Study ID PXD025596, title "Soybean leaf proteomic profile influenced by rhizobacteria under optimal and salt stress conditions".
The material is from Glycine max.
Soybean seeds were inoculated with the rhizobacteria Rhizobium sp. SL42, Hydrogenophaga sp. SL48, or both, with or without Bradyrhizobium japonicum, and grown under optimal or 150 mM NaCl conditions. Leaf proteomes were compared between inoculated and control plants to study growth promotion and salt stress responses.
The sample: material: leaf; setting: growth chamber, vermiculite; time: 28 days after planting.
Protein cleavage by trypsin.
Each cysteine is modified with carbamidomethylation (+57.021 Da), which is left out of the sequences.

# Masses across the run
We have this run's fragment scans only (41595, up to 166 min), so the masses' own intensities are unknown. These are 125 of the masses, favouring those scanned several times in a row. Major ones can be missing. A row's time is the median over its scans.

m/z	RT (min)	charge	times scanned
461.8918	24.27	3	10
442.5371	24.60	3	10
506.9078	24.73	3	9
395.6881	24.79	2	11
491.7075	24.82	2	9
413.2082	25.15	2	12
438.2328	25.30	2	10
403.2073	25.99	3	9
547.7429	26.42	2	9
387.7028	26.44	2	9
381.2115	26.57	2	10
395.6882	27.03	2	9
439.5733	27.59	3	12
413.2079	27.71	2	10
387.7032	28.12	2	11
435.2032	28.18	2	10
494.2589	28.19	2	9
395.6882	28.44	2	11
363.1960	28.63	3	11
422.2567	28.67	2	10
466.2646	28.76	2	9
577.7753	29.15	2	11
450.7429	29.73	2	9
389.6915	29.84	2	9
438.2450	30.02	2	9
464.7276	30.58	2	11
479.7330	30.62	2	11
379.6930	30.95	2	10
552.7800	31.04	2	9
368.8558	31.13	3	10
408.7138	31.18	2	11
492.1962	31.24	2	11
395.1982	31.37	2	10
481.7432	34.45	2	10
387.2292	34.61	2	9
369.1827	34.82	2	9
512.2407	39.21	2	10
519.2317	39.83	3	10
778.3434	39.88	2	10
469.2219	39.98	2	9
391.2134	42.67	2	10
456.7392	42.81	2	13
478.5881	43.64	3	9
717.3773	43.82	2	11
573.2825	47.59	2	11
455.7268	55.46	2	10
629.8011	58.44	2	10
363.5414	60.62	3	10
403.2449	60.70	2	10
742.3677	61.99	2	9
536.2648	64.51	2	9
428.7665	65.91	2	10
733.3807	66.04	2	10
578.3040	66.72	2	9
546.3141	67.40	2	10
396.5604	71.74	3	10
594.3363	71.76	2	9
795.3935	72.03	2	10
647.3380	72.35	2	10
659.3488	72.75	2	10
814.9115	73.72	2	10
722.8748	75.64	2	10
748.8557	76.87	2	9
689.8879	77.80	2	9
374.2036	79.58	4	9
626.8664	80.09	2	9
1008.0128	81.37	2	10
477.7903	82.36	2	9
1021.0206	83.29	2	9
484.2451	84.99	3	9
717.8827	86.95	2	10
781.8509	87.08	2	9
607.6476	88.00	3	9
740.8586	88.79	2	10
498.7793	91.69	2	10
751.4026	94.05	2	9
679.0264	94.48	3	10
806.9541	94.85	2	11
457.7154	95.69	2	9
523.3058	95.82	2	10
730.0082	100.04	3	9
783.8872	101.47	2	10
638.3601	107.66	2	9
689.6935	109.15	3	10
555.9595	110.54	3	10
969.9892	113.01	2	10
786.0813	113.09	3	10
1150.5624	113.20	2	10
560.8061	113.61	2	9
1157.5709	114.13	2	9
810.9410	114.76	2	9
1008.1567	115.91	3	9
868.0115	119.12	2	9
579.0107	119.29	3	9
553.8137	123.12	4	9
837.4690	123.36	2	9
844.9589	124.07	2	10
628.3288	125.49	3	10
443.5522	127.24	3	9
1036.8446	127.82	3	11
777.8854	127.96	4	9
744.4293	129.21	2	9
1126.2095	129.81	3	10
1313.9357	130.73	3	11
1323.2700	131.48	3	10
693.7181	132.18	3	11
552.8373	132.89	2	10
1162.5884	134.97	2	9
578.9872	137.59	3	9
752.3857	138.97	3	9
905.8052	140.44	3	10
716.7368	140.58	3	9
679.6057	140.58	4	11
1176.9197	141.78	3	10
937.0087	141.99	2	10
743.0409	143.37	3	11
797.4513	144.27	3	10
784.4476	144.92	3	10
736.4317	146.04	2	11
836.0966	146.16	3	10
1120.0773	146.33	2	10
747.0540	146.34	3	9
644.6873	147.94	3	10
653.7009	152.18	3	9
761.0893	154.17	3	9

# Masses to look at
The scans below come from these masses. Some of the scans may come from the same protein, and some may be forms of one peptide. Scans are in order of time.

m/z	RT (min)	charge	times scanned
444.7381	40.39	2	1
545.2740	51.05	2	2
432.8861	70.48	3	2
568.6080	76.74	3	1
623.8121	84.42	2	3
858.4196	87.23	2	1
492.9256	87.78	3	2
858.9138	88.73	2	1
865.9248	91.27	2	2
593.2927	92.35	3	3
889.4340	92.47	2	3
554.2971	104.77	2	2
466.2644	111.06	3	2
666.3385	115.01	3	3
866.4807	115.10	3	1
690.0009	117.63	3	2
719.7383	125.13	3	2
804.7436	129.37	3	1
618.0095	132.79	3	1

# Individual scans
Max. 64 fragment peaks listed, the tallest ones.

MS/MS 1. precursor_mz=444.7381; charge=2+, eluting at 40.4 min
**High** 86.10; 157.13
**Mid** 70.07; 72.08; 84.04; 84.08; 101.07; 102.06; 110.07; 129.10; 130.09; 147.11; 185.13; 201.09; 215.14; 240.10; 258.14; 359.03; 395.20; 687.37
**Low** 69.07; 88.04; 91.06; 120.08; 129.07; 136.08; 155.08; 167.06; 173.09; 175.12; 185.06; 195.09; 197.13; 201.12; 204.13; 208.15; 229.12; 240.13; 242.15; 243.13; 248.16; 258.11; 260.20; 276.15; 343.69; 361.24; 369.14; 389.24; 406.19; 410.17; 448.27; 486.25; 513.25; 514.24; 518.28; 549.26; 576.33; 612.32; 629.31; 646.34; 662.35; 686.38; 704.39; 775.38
Assignment: IEQELEK
Conf.: highly likely
Fragment annotation:
84.04,immonium E-H2O
84.08,immonium K-NH3
86.10,immonium L/I
101.07,immonium Q
102.06,immonium E
129.10,y1-H2O
130.09,y1-NH3
147.11,y1
215.14,a2
243.13,b2
258.14,y2-H2O
276.15,y2
389.24,y3
518.28,y4
629.31,y5-NH3
646.34,y5
775.38,y6

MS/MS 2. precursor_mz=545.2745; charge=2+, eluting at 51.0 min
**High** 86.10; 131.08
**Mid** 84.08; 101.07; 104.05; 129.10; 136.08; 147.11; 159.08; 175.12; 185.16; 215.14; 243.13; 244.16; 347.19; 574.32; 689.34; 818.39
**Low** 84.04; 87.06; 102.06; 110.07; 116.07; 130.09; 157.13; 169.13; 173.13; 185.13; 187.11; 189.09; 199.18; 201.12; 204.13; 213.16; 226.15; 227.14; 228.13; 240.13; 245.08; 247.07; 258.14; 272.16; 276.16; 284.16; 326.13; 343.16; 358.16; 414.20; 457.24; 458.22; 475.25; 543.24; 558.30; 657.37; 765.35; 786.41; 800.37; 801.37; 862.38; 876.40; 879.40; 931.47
Assignment: SAIEDVQAEK
Conf.: almost certain
Fragment annotation:
84.04,immonium E-H2O
84.08,immonium K-NH3
86.10,immonium L/I
101.07,immonium Q
102.06,immonium E
129.10,y1-H2O
130.09,y1-NH3
131.08,a2
147.11,y1
157.13,internal-AI-CO
159.08,b2
185.13,internal-AI
215.14,internal-IE-CO
228.13,internal-VQ
243.13,internal-IE
244.16,a3
245.08,internal-ED
258.14,y2-H2O
272.16,b3
276.16,y2
343.16,internal-DVQ
347.19,y3
358.16,internal-IED
414.20,internal-DVQA
457.24,y4-H2O
458.22,y4-NH3
475.25,y4
574.32,y5
689.34,y6
800.37,y7-H2O
818.39,y7
931.47,y8

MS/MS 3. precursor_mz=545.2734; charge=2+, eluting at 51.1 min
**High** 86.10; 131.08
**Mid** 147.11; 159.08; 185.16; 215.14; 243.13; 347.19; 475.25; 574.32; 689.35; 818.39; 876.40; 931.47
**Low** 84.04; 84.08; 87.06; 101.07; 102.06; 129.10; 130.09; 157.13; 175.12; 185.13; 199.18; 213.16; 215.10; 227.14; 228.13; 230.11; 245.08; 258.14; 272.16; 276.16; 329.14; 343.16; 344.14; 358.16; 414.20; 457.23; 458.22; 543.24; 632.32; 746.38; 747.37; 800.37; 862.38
Same precursor as scan 2 and at about the same time. Shared peaks include that scan's y1, y2, y3, y4, y5, y6, y7 and y8.
Assignment: SAIEDVQAEK
Conf.: almost certain
Fragment annotation:
84.04,immonium E-H2O
84.08,immonium K-NH3
86.10,immonium L/I
101.07,immonium Q
102.06,immonium E
129.10,y1-H2O
130.09,y1-NH3
131.08,a2
147.11,y1
157.13,internal-AI-CO
159.08,b2
185.13,internal-AI
215.10,internal-DV
215.14,internal-IE-CO
228.13,internal-VQ
243.13,internal-IE
245.08,internal-ED
258.14,y2-H2O
272.16,b3
276.16,y2
329.14,internal-QAE
343.16,internal-DVQ
344.14,internal-EDV
347.19,y3
358.16,internal-IED
414.20,internal-DVQA
457.23,y4-H2O
458.22,y4-NH3
475.25,y4
574.32,y5
689.35,y6
800.37,y7-H2O
818.39,y7
931.47,y8

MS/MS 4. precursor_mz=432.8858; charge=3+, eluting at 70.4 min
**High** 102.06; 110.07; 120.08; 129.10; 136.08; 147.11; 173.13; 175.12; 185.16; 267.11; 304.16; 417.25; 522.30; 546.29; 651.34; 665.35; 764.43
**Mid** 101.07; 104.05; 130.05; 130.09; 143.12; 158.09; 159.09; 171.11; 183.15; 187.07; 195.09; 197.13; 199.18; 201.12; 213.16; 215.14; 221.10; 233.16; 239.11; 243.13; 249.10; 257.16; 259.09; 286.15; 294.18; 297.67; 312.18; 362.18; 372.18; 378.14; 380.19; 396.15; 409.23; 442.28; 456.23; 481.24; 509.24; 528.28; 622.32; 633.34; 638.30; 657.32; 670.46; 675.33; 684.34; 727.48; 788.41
Assignment: LEHELEELER
Conf.: almost certain
Fragment annotation:
102.06,immonium E
110.07,immonium H
158.09,y1-NH3
175.12,y1
215.14,a2
243.13,b2
286.15,y2-H2O
304.16,y2
362.18,b3-H2O
372.18,internal-ELE
378.14,internal-EHE-H2O
380.19,b3
396.15,internal-EHE
417.25,y3
481.24,a4
509.24,b4
528.28,y4-H2O
546.29,y4
622.32,b5
657.32,y5-H2O
675.33,y5
788.41,y6

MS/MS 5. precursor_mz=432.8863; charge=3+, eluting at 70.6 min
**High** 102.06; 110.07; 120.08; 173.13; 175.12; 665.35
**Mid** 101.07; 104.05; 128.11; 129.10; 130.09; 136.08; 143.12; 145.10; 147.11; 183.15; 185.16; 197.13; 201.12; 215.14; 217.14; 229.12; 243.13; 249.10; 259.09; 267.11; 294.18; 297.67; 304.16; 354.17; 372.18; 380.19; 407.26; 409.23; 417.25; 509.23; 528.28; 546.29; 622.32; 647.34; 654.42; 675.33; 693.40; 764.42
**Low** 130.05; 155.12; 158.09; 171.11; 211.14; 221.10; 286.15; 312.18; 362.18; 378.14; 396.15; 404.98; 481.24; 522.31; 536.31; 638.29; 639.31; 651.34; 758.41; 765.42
The same precursor as scan 4 and at about the same time. The peaks in common include that scan's b3, b4, b5, y1, y2, y3, y4 and y5.
Assignment: LEHELEELER
Conf.: almost certain
Fragment annotation:
102.06,immonium E
110.07,immonium H
158.09,y1-NH3
175.12,y1
215.14,a2
243.13,b2
286.15,y2-H2O
304.16,y2
354.17,internal-ELE-H2O
362.18,b3-H2O
372.18,internal-ELE
378.14,internal-EHE-H2O
380.19,b3
396.15,internal-EHE
417.25,y3
481.24,a4
509.23,b4
528.28,y4-H2O
546.29,y4
622.32,b5
675.33,y5

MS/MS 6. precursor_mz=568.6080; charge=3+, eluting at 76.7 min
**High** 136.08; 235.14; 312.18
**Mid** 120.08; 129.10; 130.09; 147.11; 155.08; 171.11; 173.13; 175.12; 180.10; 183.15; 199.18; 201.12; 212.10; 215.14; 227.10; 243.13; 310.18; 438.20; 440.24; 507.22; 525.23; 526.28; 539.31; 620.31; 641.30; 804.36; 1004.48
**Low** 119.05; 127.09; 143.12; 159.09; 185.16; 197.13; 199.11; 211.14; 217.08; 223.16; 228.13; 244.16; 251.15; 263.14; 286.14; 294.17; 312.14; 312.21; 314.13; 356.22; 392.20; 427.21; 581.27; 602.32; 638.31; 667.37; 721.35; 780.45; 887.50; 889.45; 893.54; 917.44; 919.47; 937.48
Assignment: YVPGGPESIYDVDHR
Conf.: almost certain
Fragment annotation:
127.09,internal-PG-CO
136.08,immonium Y
155.08,internal-PG
173.13,internal-SI-CO
175.12,y1
197.13,internal-VP
199.11,internal-PE-CO
201.12,internal-SI
212.10,internal-PGG
217.08,internal-ES
227.10,internal-PE
235.14,a2
263.14,b2
294.17,y2-H2O
312.18,y2
314.13,internal-PES
427.21,y3
438.20,internal-PGGPE
525.23,internal-PGGPES
526.28,y4
641.30,y5
721.35,y13++
804.36,y6
917.44,y7
1004.48,y8

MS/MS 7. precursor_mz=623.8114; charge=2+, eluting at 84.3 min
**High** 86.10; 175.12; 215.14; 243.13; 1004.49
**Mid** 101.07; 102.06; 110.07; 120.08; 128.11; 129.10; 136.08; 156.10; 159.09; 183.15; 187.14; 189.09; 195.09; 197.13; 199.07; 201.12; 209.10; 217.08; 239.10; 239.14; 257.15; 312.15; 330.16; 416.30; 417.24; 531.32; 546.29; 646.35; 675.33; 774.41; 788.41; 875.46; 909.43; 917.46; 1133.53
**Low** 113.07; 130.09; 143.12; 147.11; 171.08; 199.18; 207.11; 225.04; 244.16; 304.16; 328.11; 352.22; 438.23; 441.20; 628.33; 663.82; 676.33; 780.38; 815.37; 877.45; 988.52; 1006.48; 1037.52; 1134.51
Assignment: LESELEELER
Conf.: almost certain
Fragment annotation:
86.10,immonium L/I
102.06,immonium E
175.12,y1
189.09,internal-ES-CO
199.07,internal-ES-H2O
215.14,a2
217.08,internal-ES
243.13,b2
304.16,y2
312.15,b3-H2O
330.16,b3
417.24,y3
441.20,b4-H2O
546.29,y4
675.33,y5
788.41,y6
917.46,y7
1004.49,y8
1133.53,y9

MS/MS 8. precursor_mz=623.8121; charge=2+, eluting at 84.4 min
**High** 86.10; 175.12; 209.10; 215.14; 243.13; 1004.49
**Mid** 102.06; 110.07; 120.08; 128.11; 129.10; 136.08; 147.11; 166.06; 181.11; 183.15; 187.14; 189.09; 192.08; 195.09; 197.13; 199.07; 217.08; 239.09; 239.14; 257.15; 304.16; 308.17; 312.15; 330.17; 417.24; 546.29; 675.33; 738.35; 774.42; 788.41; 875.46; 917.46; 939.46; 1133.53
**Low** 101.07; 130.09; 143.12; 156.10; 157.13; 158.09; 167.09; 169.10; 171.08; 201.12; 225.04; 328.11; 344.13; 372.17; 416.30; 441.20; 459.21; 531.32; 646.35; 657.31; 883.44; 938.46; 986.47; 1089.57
The same precursor as scan 7 and at about the same time. Recurring here: scan 7's y2, y3, y4, y5, y6, y7, y8 and y9.
Assignment: LESELEELER
Conf.: almost certain
Fragment annotation:
86.10,immonium L/I
102.06,immonium E
158.09,y1-NH3
175.12,y1
189.09,internal-ES-CO
199.07,internal-ES-H2O
215.14,a2
217.08,internal-ES
243.13,b2
304.16,y2
312.15,b3-H2O
330.17,b3
372.17,internal-ELE
417.24,y3
441.20,b4-H2O
459.21,b4
546.29,y4
657.31,y5-H2O
675.33,y5
788.41,y6
917.46,y7
986.47,y8-H2O
1004.49,y8
1133.53,y9

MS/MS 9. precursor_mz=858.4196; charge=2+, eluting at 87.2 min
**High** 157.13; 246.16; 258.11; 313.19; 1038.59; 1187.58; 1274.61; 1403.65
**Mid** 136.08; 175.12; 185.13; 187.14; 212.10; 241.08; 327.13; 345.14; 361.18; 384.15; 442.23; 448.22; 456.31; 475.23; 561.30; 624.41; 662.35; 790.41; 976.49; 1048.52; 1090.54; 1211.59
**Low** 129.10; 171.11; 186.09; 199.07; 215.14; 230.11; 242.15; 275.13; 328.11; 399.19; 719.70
Assignment: AIQESPNWQTLSDAR
Conf.: almost certain
Fragment annotation:
157.13,a2
175.12,y1
185.13,b2
187.14,internal-TL-CO
212.10,internal-PN
215.14,internal-TL
230.11,internal-QT
242.15,internal-IQ
246.16,y2
258.11,internal-QE
313.19,b3
327.13,internal-QES-H2O
345.14,internal-QES
361.18,y3
442.23,b4
448.22,y4
561.30,y5
662.35,y6
790.41,y7
976.49,y8
1090.54,y9
1187.58,y10
1274.61,y11
1403.65,y12

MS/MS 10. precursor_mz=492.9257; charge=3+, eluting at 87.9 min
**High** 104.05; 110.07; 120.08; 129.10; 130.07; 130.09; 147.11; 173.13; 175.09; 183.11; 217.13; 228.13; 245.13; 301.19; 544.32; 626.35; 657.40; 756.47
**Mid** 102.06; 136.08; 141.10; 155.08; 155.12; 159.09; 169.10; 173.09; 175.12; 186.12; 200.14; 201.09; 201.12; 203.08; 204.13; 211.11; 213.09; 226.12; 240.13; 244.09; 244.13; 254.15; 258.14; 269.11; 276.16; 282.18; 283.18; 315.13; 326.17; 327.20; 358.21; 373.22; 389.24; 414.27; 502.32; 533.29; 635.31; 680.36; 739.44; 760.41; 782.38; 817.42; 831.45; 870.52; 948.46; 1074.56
Assignment: MATVDKAEELLEK
Conf.: almost certain
Fragment annotation:
102.06,immonium E
104.05,immonium M
129.10,y1-H2O
130.07,y2-NH3++
130.09,y1-NH3
147.11,y1
175.09,a2
203.08,b2
258.14,y2-H2O
276.16,y2
389.24,y3
502.32,y4
760.41,y6
831.45,y7
1074.56,y9

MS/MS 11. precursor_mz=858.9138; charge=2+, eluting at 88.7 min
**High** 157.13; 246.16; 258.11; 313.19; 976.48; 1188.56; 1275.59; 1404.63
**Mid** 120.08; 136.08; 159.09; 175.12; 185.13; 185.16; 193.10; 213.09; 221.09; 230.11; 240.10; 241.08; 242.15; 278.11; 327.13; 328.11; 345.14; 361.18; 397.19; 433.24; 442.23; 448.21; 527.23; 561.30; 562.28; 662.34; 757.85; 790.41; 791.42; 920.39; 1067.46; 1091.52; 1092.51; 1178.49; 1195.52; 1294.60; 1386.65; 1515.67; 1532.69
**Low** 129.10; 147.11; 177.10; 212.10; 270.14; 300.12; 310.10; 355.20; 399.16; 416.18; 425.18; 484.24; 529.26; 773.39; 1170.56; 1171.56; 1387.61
Assignment: AIQESPDWQTLSDAR
Conf.: almost certain
Fragment annotation:
157.13,a2
159.09,immonium W
175.12,y1
185.13,b2
212.10,internal-QT-H2O
213.09,internal-PD
230.11,internal-QT
240.10,internal-QE-H2O
242.15,internal-IQ
246.16,y2
258.11,internal-QE
300.12,internal-SPD
313.19,b3
327.13,internal-QES-H2O
345.14,internal-QES
361.18,y3
442.23,b4
448.21,y4
527.23,internal-PDWQ
529.26,b5
561.30,y5
662.34,y6
757.85,y13-H2O++
790.41,y7
976.48,y8
1091.52,y9
1170.56,y10-H2O
1171.56,y10-H2O 13C
1188.56,y10
1275.59,y11
1387.61,y12-NH3
1404.63,y12
1515.67,y13-NH3
1532.69,y13

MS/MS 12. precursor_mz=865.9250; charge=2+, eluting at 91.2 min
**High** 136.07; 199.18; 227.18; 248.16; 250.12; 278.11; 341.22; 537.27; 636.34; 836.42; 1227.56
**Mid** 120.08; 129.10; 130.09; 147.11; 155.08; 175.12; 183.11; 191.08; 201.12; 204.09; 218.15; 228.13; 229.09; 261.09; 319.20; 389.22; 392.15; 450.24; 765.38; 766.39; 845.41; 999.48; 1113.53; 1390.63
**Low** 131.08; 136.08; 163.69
Assignment: LLNYNNYAEVSMATK
Conf.: almost certain
Fragment annotation:
129.10,y1-H2O
130.09,y1-NH3
136.07,immonium Y
147.11,y1
199.18,a2
227.18,b2
228.13,internal-LN
229.09,internal-NN
248.16,y2
250.12,internal-NY-CO
278.11,internal-NY
319.20,y3
341.22,b3
392.15,internal-NYN
450.24,y4
537.27,y5
636.34,y6
765.38,y7
836.42,y8
999.48,y9
1113.53,y10
1227.56,y11
1390.63,y12

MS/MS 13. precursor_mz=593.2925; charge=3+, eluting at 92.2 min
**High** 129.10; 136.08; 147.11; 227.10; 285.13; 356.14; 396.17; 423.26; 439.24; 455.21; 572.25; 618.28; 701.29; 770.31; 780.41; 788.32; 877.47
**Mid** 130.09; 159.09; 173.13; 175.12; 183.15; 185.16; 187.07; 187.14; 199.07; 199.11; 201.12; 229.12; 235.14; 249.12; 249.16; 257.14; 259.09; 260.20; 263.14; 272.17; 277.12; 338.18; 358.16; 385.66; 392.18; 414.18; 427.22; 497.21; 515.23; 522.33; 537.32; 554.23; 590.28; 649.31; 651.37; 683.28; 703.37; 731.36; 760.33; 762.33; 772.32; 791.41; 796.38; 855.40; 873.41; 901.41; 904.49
Assignment: HFETGESLPEEVYLK
Conf.: almost certain
Fragment annotation:
129.10,y1-H2O
130.09,y1-NH3
136.08,immonium Y
147.11,y1
173.13,internal-SL-CO
187.07,internal-GE
199.11,internal-PE-CO
201.12,internal-SL
227.10,internal-PE
229.12,internal-EV
235.14,internal-VY-CO
249.12,internal-FE-CO
257.14,a2
259.09,internal-EE
260.20,y2
263.14,internal-VY
277.12,internal-FE
285.13,b2
356.14,internal-PEE
358.16,internal-EEV
385.66,b7-H2O++
392.18,internal-EVY
396.17,b3-H2O
414.18,b3
423.26,y3
427.22,internal-ESLP
439.24,y7++
455.21,internal-PEEV
497.21,b4-H2O
515.23,b4
522.33,y4
554.23,b5-H2O
572.25,b5
618.28,internal-PEEVY
651.37,y5
683.28,b6-H2O
701.29,b6
731.36,internal-PEEVYL
770.31,b7-H2O
780.41,y6
788.32,b7
873.41,a8
877.47,y7
901.41,b8

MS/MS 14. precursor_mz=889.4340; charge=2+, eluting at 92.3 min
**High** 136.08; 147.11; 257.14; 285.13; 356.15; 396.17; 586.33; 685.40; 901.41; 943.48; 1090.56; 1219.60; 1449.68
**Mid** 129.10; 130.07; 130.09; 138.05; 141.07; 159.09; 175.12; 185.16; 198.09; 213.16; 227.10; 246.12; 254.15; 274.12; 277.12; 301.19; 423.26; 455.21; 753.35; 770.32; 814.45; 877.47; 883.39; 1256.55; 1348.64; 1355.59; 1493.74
Same neutral mass as scan 13, in a different charge state and at about the same time. Recurring here: scan 13's b2, b8, y1, y3 and y7.
Assignment: HFETGESLPEEVYLK
Conf.: highly likely
Fragment annotation:
129.10,y1-H2O
130.09,y1-NH3
136.08,immonium Y
147.11,y1
227.10,internal-PE
257.14,a2
277.12,internal-FE
285.13,b2
356.15,internal-PEE
396.17,b3-H2O
423.26,y3
455.21,internal-PEEV
770.32,b7-H2O
877.47,y7
883.39,b8-H2O
901.41,b8
1256.55,b11
1493.74,y13

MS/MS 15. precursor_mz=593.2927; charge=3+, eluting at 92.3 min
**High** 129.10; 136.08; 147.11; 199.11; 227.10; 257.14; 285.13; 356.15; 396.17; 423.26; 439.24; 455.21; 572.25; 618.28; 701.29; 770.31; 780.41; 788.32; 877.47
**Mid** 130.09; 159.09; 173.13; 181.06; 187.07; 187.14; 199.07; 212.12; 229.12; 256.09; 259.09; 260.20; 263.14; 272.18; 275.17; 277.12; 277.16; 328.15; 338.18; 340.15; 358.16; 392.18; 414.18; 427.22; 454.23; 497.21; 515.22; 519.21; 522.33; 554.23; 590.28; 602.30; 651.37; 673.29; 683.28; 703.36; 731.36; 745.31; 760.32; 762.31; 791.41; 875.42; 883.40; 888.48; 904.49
The same precursor as scan 13 and at about the same time. Shared peaks include that scan's y1, y2, y3, y4, y5, y6, y7 and y7++.
Assignment: HFETGESLPEEVYLK
Conf.: almost certain
Fragment annotation:
129.10,y1-H2O
130.09,y1-NH3
136.08,immonium Y
147.11,y1
187.07,internal-GE
199.11,internal-PE-CO
227.10,internal-PE
229.12,internal-EV
257.14,a2
259.09,internal-EE
260.20,y2
263.14,internal-VY
277.12,internal-FE
277.16,internal-YL
285.13,b2
340.15,internal-EEV-H2O
356.15,internal-PEE
358.16,internal-EEV
392.18,internal-EVY
396.17,b3-H2O
414.18,b3
423.26,y3
427.22,internal-ESLP
439.24,y7++
455.21,internal-PEEV
497.21,b4-H2O
515.22,b4
522.33,y4
554.23,b5-H2O
572.25,b5
618.28,internal-PEEVY
651.37,y5
673.29,a6
683.28,b6-H2O
701.29,b6
731.36,internal-PEEVYL
770.31,b7-H2O
780.41,y6
788.32,b7
877.47,y7
883.40,b8-H2O

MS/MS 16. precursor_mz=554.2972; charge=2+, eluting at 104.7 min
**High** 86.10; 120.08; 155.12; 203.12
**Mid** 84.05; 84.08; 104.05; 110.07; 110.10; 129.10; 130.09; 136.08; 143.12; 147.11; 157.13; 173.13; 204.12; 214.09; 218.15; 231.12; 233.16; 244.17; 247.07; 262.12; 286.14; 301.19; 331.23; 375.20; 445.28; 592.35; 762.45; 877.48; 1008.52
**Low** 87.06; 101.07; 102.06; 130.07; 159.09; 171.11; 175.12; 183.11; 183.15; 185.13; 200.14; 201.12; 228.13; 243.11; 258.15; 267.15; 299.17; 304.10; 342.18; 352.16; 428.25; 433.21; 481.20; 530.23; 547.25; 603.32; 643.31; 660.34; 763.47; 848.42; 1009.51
Assignment: VMDGLFNLAK
Conf.: almost certain
Fragment annotation:
84.08,immonium K-NH3
86.10,immonium L/I
87.06,immonium N
104.05,immonium M
120.08,immonium F
129.10,y1-H2O
130.09,y1-NH3
143.12,internal-GL-CO
147.11,y1
157.13,internal-LA-CO
171.11,internal-GL
185.13,internal-LA
200.14,y2-H2O
201.12,y2-NH3
203.12,a2
218.15,y2
228.13,internal-NL
231.12,b2
247.07,internal-MD
262.12,internal-FN
286.14,internal-DGL
299.17,internal-NLA
304.10,internal-MDG
331.23,y3
375.20,internal-LFN
428.25,y4-NH3
433.21,internal-DGLF
445.28,y4
592.35,y5
762.45,y7
877.48,y8
1008.52,y9

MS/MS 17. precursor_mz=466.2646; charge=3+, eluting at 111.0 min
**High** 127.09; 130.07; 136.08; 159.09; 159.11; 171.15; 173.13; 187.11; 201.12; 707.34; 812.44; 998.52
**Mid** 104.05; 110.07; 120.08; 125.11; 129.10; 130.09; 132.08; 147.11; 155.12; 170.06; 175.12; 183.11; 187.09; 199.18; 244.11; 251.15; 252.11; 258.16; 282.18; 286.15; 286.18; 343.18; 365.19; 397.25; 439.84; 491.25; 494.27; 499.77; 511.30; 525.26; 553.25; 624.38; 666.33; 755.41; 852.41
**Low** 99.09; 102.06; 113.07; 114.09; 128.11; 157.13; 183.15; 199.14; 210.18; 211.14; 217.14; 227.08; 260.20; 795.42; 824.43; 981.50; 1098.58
Assignment: LSVVWGMINHLK
Conf.: almost certain
Fragment annotation:
104.05,immonium M
110.07,immonium H
129.10,y1-H2O
130.09,y1-NH3
147.11,y1
159.09,immonium W
159.11,internal-SV-CO
171.15,internal-VV-CO
173.13,a2
183.11,b2-H2O
187.11,internal-SV
199.14,internal-VV
201.12,b2
244.11,internal-WG
251.15,internal-HL
252.11,internal-NH
258.16,internal-VW-CO
260.20,y2
282.18,b3-H2O
286.15,internal-VW
286.18,internal-SVV
343.18,internal-VWG
365.19,internal-INH
397.25,y3
491.25,y8-NH3++
494.27,y4-NH3
499.77,y8++
511.30,y4
624.38,y5
795.42,y7-NH3
812.44,y7
981.50,y8-NH3
998.52,y8

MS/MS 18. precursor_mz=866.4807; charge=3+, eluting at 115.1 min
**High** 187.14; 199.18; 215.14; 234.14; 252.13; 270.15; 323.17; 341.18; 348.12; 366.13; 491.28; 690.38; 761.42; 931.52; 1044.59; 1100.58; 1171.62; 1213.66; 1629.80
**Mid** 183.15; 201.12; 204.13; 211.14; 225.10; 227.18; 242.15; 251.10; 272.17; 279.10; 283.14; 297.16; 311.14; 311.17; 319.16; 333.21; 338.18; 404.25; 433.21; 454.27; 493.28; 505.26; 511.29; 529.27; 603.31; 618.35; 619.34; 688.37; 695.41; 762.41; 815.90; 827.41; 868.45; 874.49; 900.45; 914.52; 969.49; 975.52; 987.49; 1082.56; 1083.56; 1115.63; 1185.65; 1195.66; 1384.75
Assignment: LITDKTEIEGLPATALGLAAQSAVSK
Conf.: almost certain
Fragment annotation:
183.15,internal-LP-CO
187.14,internal-IT-CO
199.18,a2
211.14,internal-LP
215.14,internal-IT
227.18,b2
234.14,y2
242.15,internal-ALG
252.13,internal-PAT-H2O
270.15,internal-PAT
333.21,y3
341.18,internal-PATA
404.25,y4
454.27,internal-PATAL
491.28,y5
511.29,internal-PATALG
619.34,y6
690.38,y7
761.42,y8
874.49,y9
914.52,b8
931.52,y10
1044.59,y11
1082.56,b10-H2O
1083.56,b10-NH3
1100.58,b10
1115.63,y12
1195.66,b11-H2O
1213.66,b11
1384.75,y15

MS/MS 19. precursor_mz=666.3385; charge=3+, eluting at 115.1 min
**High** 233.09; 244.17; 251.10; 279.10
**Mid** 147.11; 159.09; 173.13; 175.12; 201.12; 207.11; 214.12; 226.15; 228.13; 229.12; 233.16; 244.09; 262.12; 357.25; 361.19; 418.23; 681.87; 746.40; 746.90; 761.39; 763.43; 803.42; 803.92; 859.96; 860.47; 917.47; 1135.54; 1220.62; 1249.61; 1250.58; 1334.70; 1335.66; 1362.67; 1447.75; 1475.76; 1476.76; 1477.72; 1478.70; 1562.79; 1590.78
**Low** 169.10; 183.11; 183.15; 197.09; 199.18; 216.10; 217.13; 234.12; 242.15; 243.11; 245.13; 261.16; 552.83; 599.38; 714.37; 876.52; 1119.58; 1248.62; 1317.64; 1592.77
Assignment: YDINEEELRPFFSLPK
Conf.: almost certain
Fragment annotation:
147.11,y1
226.15,y2-H2O
244.17,y2
251.10,a2
279.10,b2
357.25,y3
552.83,y9++
681.87,y11++
746.40,y12++
746.90,y12++ 13C
803.42,y13++
803.92,y13++ 13C
859.96,y14++
860.47,y14++ 13C
917.47,y15++

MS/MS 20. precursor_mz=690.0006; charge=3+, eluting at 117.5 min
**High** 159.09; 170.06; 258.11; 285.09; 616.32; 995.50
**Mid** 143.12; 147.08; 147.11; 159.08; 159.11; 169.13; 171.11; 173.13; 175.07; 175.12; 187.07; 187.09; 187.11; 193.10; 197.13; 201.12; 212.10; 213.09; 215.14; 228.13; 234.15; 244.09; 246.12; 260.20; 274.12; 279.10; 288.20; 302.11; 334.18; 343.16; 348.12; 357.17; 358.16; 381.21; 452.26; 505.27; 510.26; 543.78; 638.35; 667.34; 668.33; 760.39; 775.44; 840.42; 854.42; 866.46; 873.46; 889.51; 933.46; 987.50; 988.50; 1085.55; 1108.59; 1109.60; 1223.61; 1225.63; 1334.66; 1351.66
Assignment: SSWDAAVQDIEDLKEFSK
Conf.: almost certain
Fragment annotation:
147.08,a2
147.11,y1
159.09,immonium W
175.07,b2
234.15,y2
258.11,internal-DAA
343.16,internal-VQD
357.17,internal-QDI
358.16,internal-DIE
381.21,y3
510.26,y4
638.35,y5
667.34,y11-H2O++
854.42,y15++
866.46,y7
995.50,y8
1108.59,y9
1109.60,y9 13C
1223.61,y10
1351.66,y11

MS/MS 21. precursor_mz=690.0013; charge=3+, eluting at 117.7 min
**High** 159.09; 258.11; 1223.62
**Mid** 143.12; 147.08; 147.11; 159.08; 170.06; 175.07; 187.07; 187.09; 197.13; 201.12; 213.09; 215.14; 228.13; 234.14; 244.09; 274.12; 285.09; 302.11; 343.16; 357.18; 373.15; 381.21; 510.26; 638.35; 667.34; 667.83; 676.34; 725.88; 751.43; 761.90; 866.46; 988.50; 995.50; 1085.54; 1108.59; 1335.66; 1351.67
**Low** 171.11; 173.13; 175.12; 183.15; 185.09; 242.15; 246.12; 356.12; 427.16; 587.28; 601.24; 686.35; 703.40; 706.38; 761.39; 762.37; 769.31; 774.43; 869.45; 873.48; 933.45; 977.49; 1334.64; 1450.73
Same precursor as scan 20 and at about the same time. Recurring here: that scan's y3, y4, y5, y7, y8, y9, y10 and y11.
Assignment: SSWDAAVQDIEDLKEFSK
Conf.: almost certain
Fragment annotation:
143.12,internal-AV-CO
147.08,a2
147.11,y1
159.08,internal-DA-CO
159.09,immonium W
171.11,internal-AV
175.07,b2
187.07,internal-DA
228.13,internal-VQ
234.14,y2
242.15,internal-AAV
244.09,internal-QD
246.12,internal-SW-CO
258.11,internal-DAA
274.12,internal-SW
302.11,internal-WD
357.18,internal-QDI
373.15,internal-WDA
381.21,y3
510.26,y4
638.35,y5
667.34,y11-H2O++
667.83,y11-NH3++
676.34,y11++
725.88,y12++
751.43,y6
761.39,y13++
866.46,y7
977.49,y8-H2O
995.50,y8
1108.59,y9
1223.62,y10
1334.64,y11-NH3
1351.67,y11
1450.73,y12

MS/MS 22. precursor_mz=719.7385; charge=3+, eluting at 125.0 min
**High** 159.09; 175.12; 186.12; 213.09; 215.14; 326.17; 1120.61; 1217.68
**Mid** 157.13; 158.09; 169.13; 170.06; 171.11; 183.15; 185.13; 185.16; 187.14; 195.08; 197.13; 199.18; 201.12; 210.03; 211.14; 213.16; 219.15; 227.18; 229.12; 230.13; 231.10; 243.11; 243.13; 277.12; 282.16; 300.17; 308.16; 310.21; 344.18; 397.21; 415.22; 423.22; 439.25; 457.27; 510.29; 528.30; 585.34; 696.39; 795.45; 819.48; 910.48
Assignment: ETILALGGGKPPLDVFVQFR
Conf.: almost certain
Fragment annotation:
157.13,internal-LA-CO
158.09,y1-NH3
171.11,internal-LG
175.12,y1
183.15,internal-PL-CO
185.13,internal-LA
186.12,internal-GK
187.14,internal-TI-CO
197.13,internal-TI-H2O
199.18,internal-IL-CO
201.12,internal-LD-CO
211.14,internal-PL
213.09,b2-H2O
215.14,internal-TI
227.18,internal-IL
229.12,internal-LD
231.10,b2
300.17,internal-GGGK
326.17,b3-H2O
344.18,b3
423.22,internal-PPLD
439.25,b4-H2O
457.27,b4
510.29,b5-H2O
528.30,b5
696.39,y5
795.45,y6
910.48,y7
1120.61,y9
1217.68,y10

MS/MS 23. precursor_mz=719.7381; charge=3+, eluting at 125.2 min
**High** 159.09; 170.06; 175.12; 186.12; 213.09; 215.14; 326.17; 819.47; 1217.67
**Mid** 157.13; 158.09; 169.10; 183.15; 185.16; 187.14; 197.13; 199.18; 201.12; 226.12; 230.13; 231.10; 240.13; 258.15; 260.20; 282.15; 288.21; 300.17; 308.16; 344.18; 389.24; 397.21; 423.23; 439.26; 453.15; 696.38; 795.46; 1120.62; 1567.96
Same precursor as scan 22 and at about the same time. Shared peaks include that scan's b2, b3, y1, y5, y6, y9 and y10.
Assignment: ETILALGGGKPPLDVFVQFR
Conf.: highly likely
Fragment annotation:
158.09,y1-NH3
175.12,y1
186.12,internal-GK
187.14,internal-TI-CO
197.13,internal-TI-H2O
213.09,b2-H2O
215.14,internal-TI
231.10,b2
300.17,internal-GGGK
326.17,b3-H2O
344.18,b3
423.23,internal-PPLD
439.26,b4-H2O
696.38,y5
795.46,y6
1120.62,y9
1217.67,y10

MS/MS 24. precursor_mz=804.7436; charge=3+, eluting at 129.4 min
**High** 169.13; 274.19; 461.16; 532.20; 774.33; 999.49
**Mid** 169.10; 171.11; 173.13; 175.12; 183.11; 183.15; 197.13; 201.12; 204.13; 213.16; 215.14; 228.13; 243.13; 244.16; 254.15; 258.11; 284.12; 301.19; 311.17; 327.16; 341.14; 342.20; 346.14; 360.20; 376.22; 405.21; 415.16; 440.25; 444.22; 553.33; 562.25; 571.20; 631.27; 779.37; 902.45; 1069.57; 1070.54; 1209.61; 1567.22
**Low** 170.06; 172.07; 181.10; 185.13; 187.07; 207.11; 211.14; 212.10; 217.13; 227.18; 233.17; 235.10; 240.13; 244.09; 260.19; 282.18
Assignment: SLFGIEIEPADGLAPVWNNDVR
Conf.: highly likely
Fragment annotation:
173.13,a2
175.12,y1
183.11,b2-H2O
201.12,b2
244.09,internal-ADG
274.19,y2
282.18,internal-LAP
284.12,internal-PAD
341.14,internal-PADG
405.21,b4
902.45,y7
999.49,y8
1070.54,y9

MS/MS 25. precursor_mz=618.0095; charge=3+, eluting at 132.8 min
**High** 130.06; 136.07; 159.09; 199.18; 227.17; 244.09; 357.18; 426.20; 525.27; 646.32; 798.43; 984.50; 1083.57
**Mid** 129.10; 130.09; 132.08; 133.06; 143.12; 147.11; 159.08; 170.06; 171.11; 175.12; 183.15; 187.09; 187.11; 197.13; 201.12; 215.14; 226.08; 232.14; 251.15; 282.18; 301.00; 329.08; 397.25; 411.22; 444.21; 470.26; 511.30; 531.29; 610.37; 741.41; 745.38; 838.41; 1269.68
Assignment: IIDQLSVVWGMVNHLK
Conf.: almost certain
Fragment annotation:
129.10,y1-H2O
130.09,y1-NH3
147.11,y1
159.09,immonium W
187.11,internal-SV
199.18,a2
201.12,internal-LS
227.17,b2
244.09,internal-DQ
251.15,internal-HL
357.18,internal-IDQ
397.25,y3
444.21,internal-DQLS
470.26,b4
511.30,y4
610.37,y5
741.41,y6
798.43,y7
984.50,y8
1083.57,y9
1269.68,y11

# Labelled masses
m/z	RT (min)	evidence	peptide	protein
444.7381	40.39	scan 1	IEQELEK	oligopeptidase A (I1J4X9)
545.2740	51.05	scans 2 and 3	SAIEDVQAEK	oligopeptidase A (I1J4X9)
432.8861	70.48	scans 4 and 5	LEHELEELER	oligopeptidase A (I1J4X9)
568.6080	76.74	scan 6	YVPGGPESIYDVDHR	oligopeptidase A (I1J4X9)
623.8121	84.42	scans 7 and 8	LESELEELER	a variant or close relative of oligopeptidase A (I1J4X9)
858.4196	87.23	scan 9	AIQESPNWQTLSDAR	oligopeptidase A (I1J4X9)
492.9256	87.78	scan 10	MATVDKAEELLEK	oligopeptidase A (I1J4X9)
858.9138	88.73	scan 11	AIQESPDWQTLSDAR	oligopeptidase A (I1J4X9) (or a close relative)
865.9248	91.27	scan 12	LLNYNNYAEVSMATK	oligopeptidase A (I1J4X9)
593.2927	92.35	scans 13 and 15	HFETGESLPEEVYLK	oligopeptidase A (I1J4X9)
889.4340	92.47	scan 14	HFETGESLPEEVYLK	oligopeptidase A (I1J4X9)
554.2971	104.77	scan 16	VMDGLFNLAK	oligopeptidase A (I1J4X9)
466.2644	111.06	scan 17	LSVVWGMINHLK	a variant or close relative of oligopeptidase A (I1J4X9)
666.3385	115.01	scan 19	YDINEEELRPFFSLPK	oligopeptidase A (I1J4X9)
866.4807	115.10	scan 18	LITDKTEIEGLPATALGLAAQSAVSK	oligopeptidase A (I1J4X9)
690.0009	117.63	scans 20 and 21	SSWDAAVQDIEDLKEFSK	oligopeptidase A (I1J4X9)
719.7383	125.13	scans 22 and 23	ETILALGGGKPPLDVFVQFR	oligopeptidase A (I1J4X9)
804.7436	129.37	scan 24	SLFGIEIEPADGLAPVWNNDVR	oligopeptidase A (I1J4X9)
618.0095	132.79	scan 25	IIDQLSVVWGMVNHLK	oligopeptidase A (I1J4X9)

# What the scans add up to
- Scans 1, 2, 3, 4, 5, 6, 7, 8, 9, 10, 11, 12, 13, 14, 15, 16, 17, 18, 19, 20, 21, 22, 23, 24 and 25: 18 peptides of oligopeptidase A (LOC100776634, I1J4X9) or of its close relatives.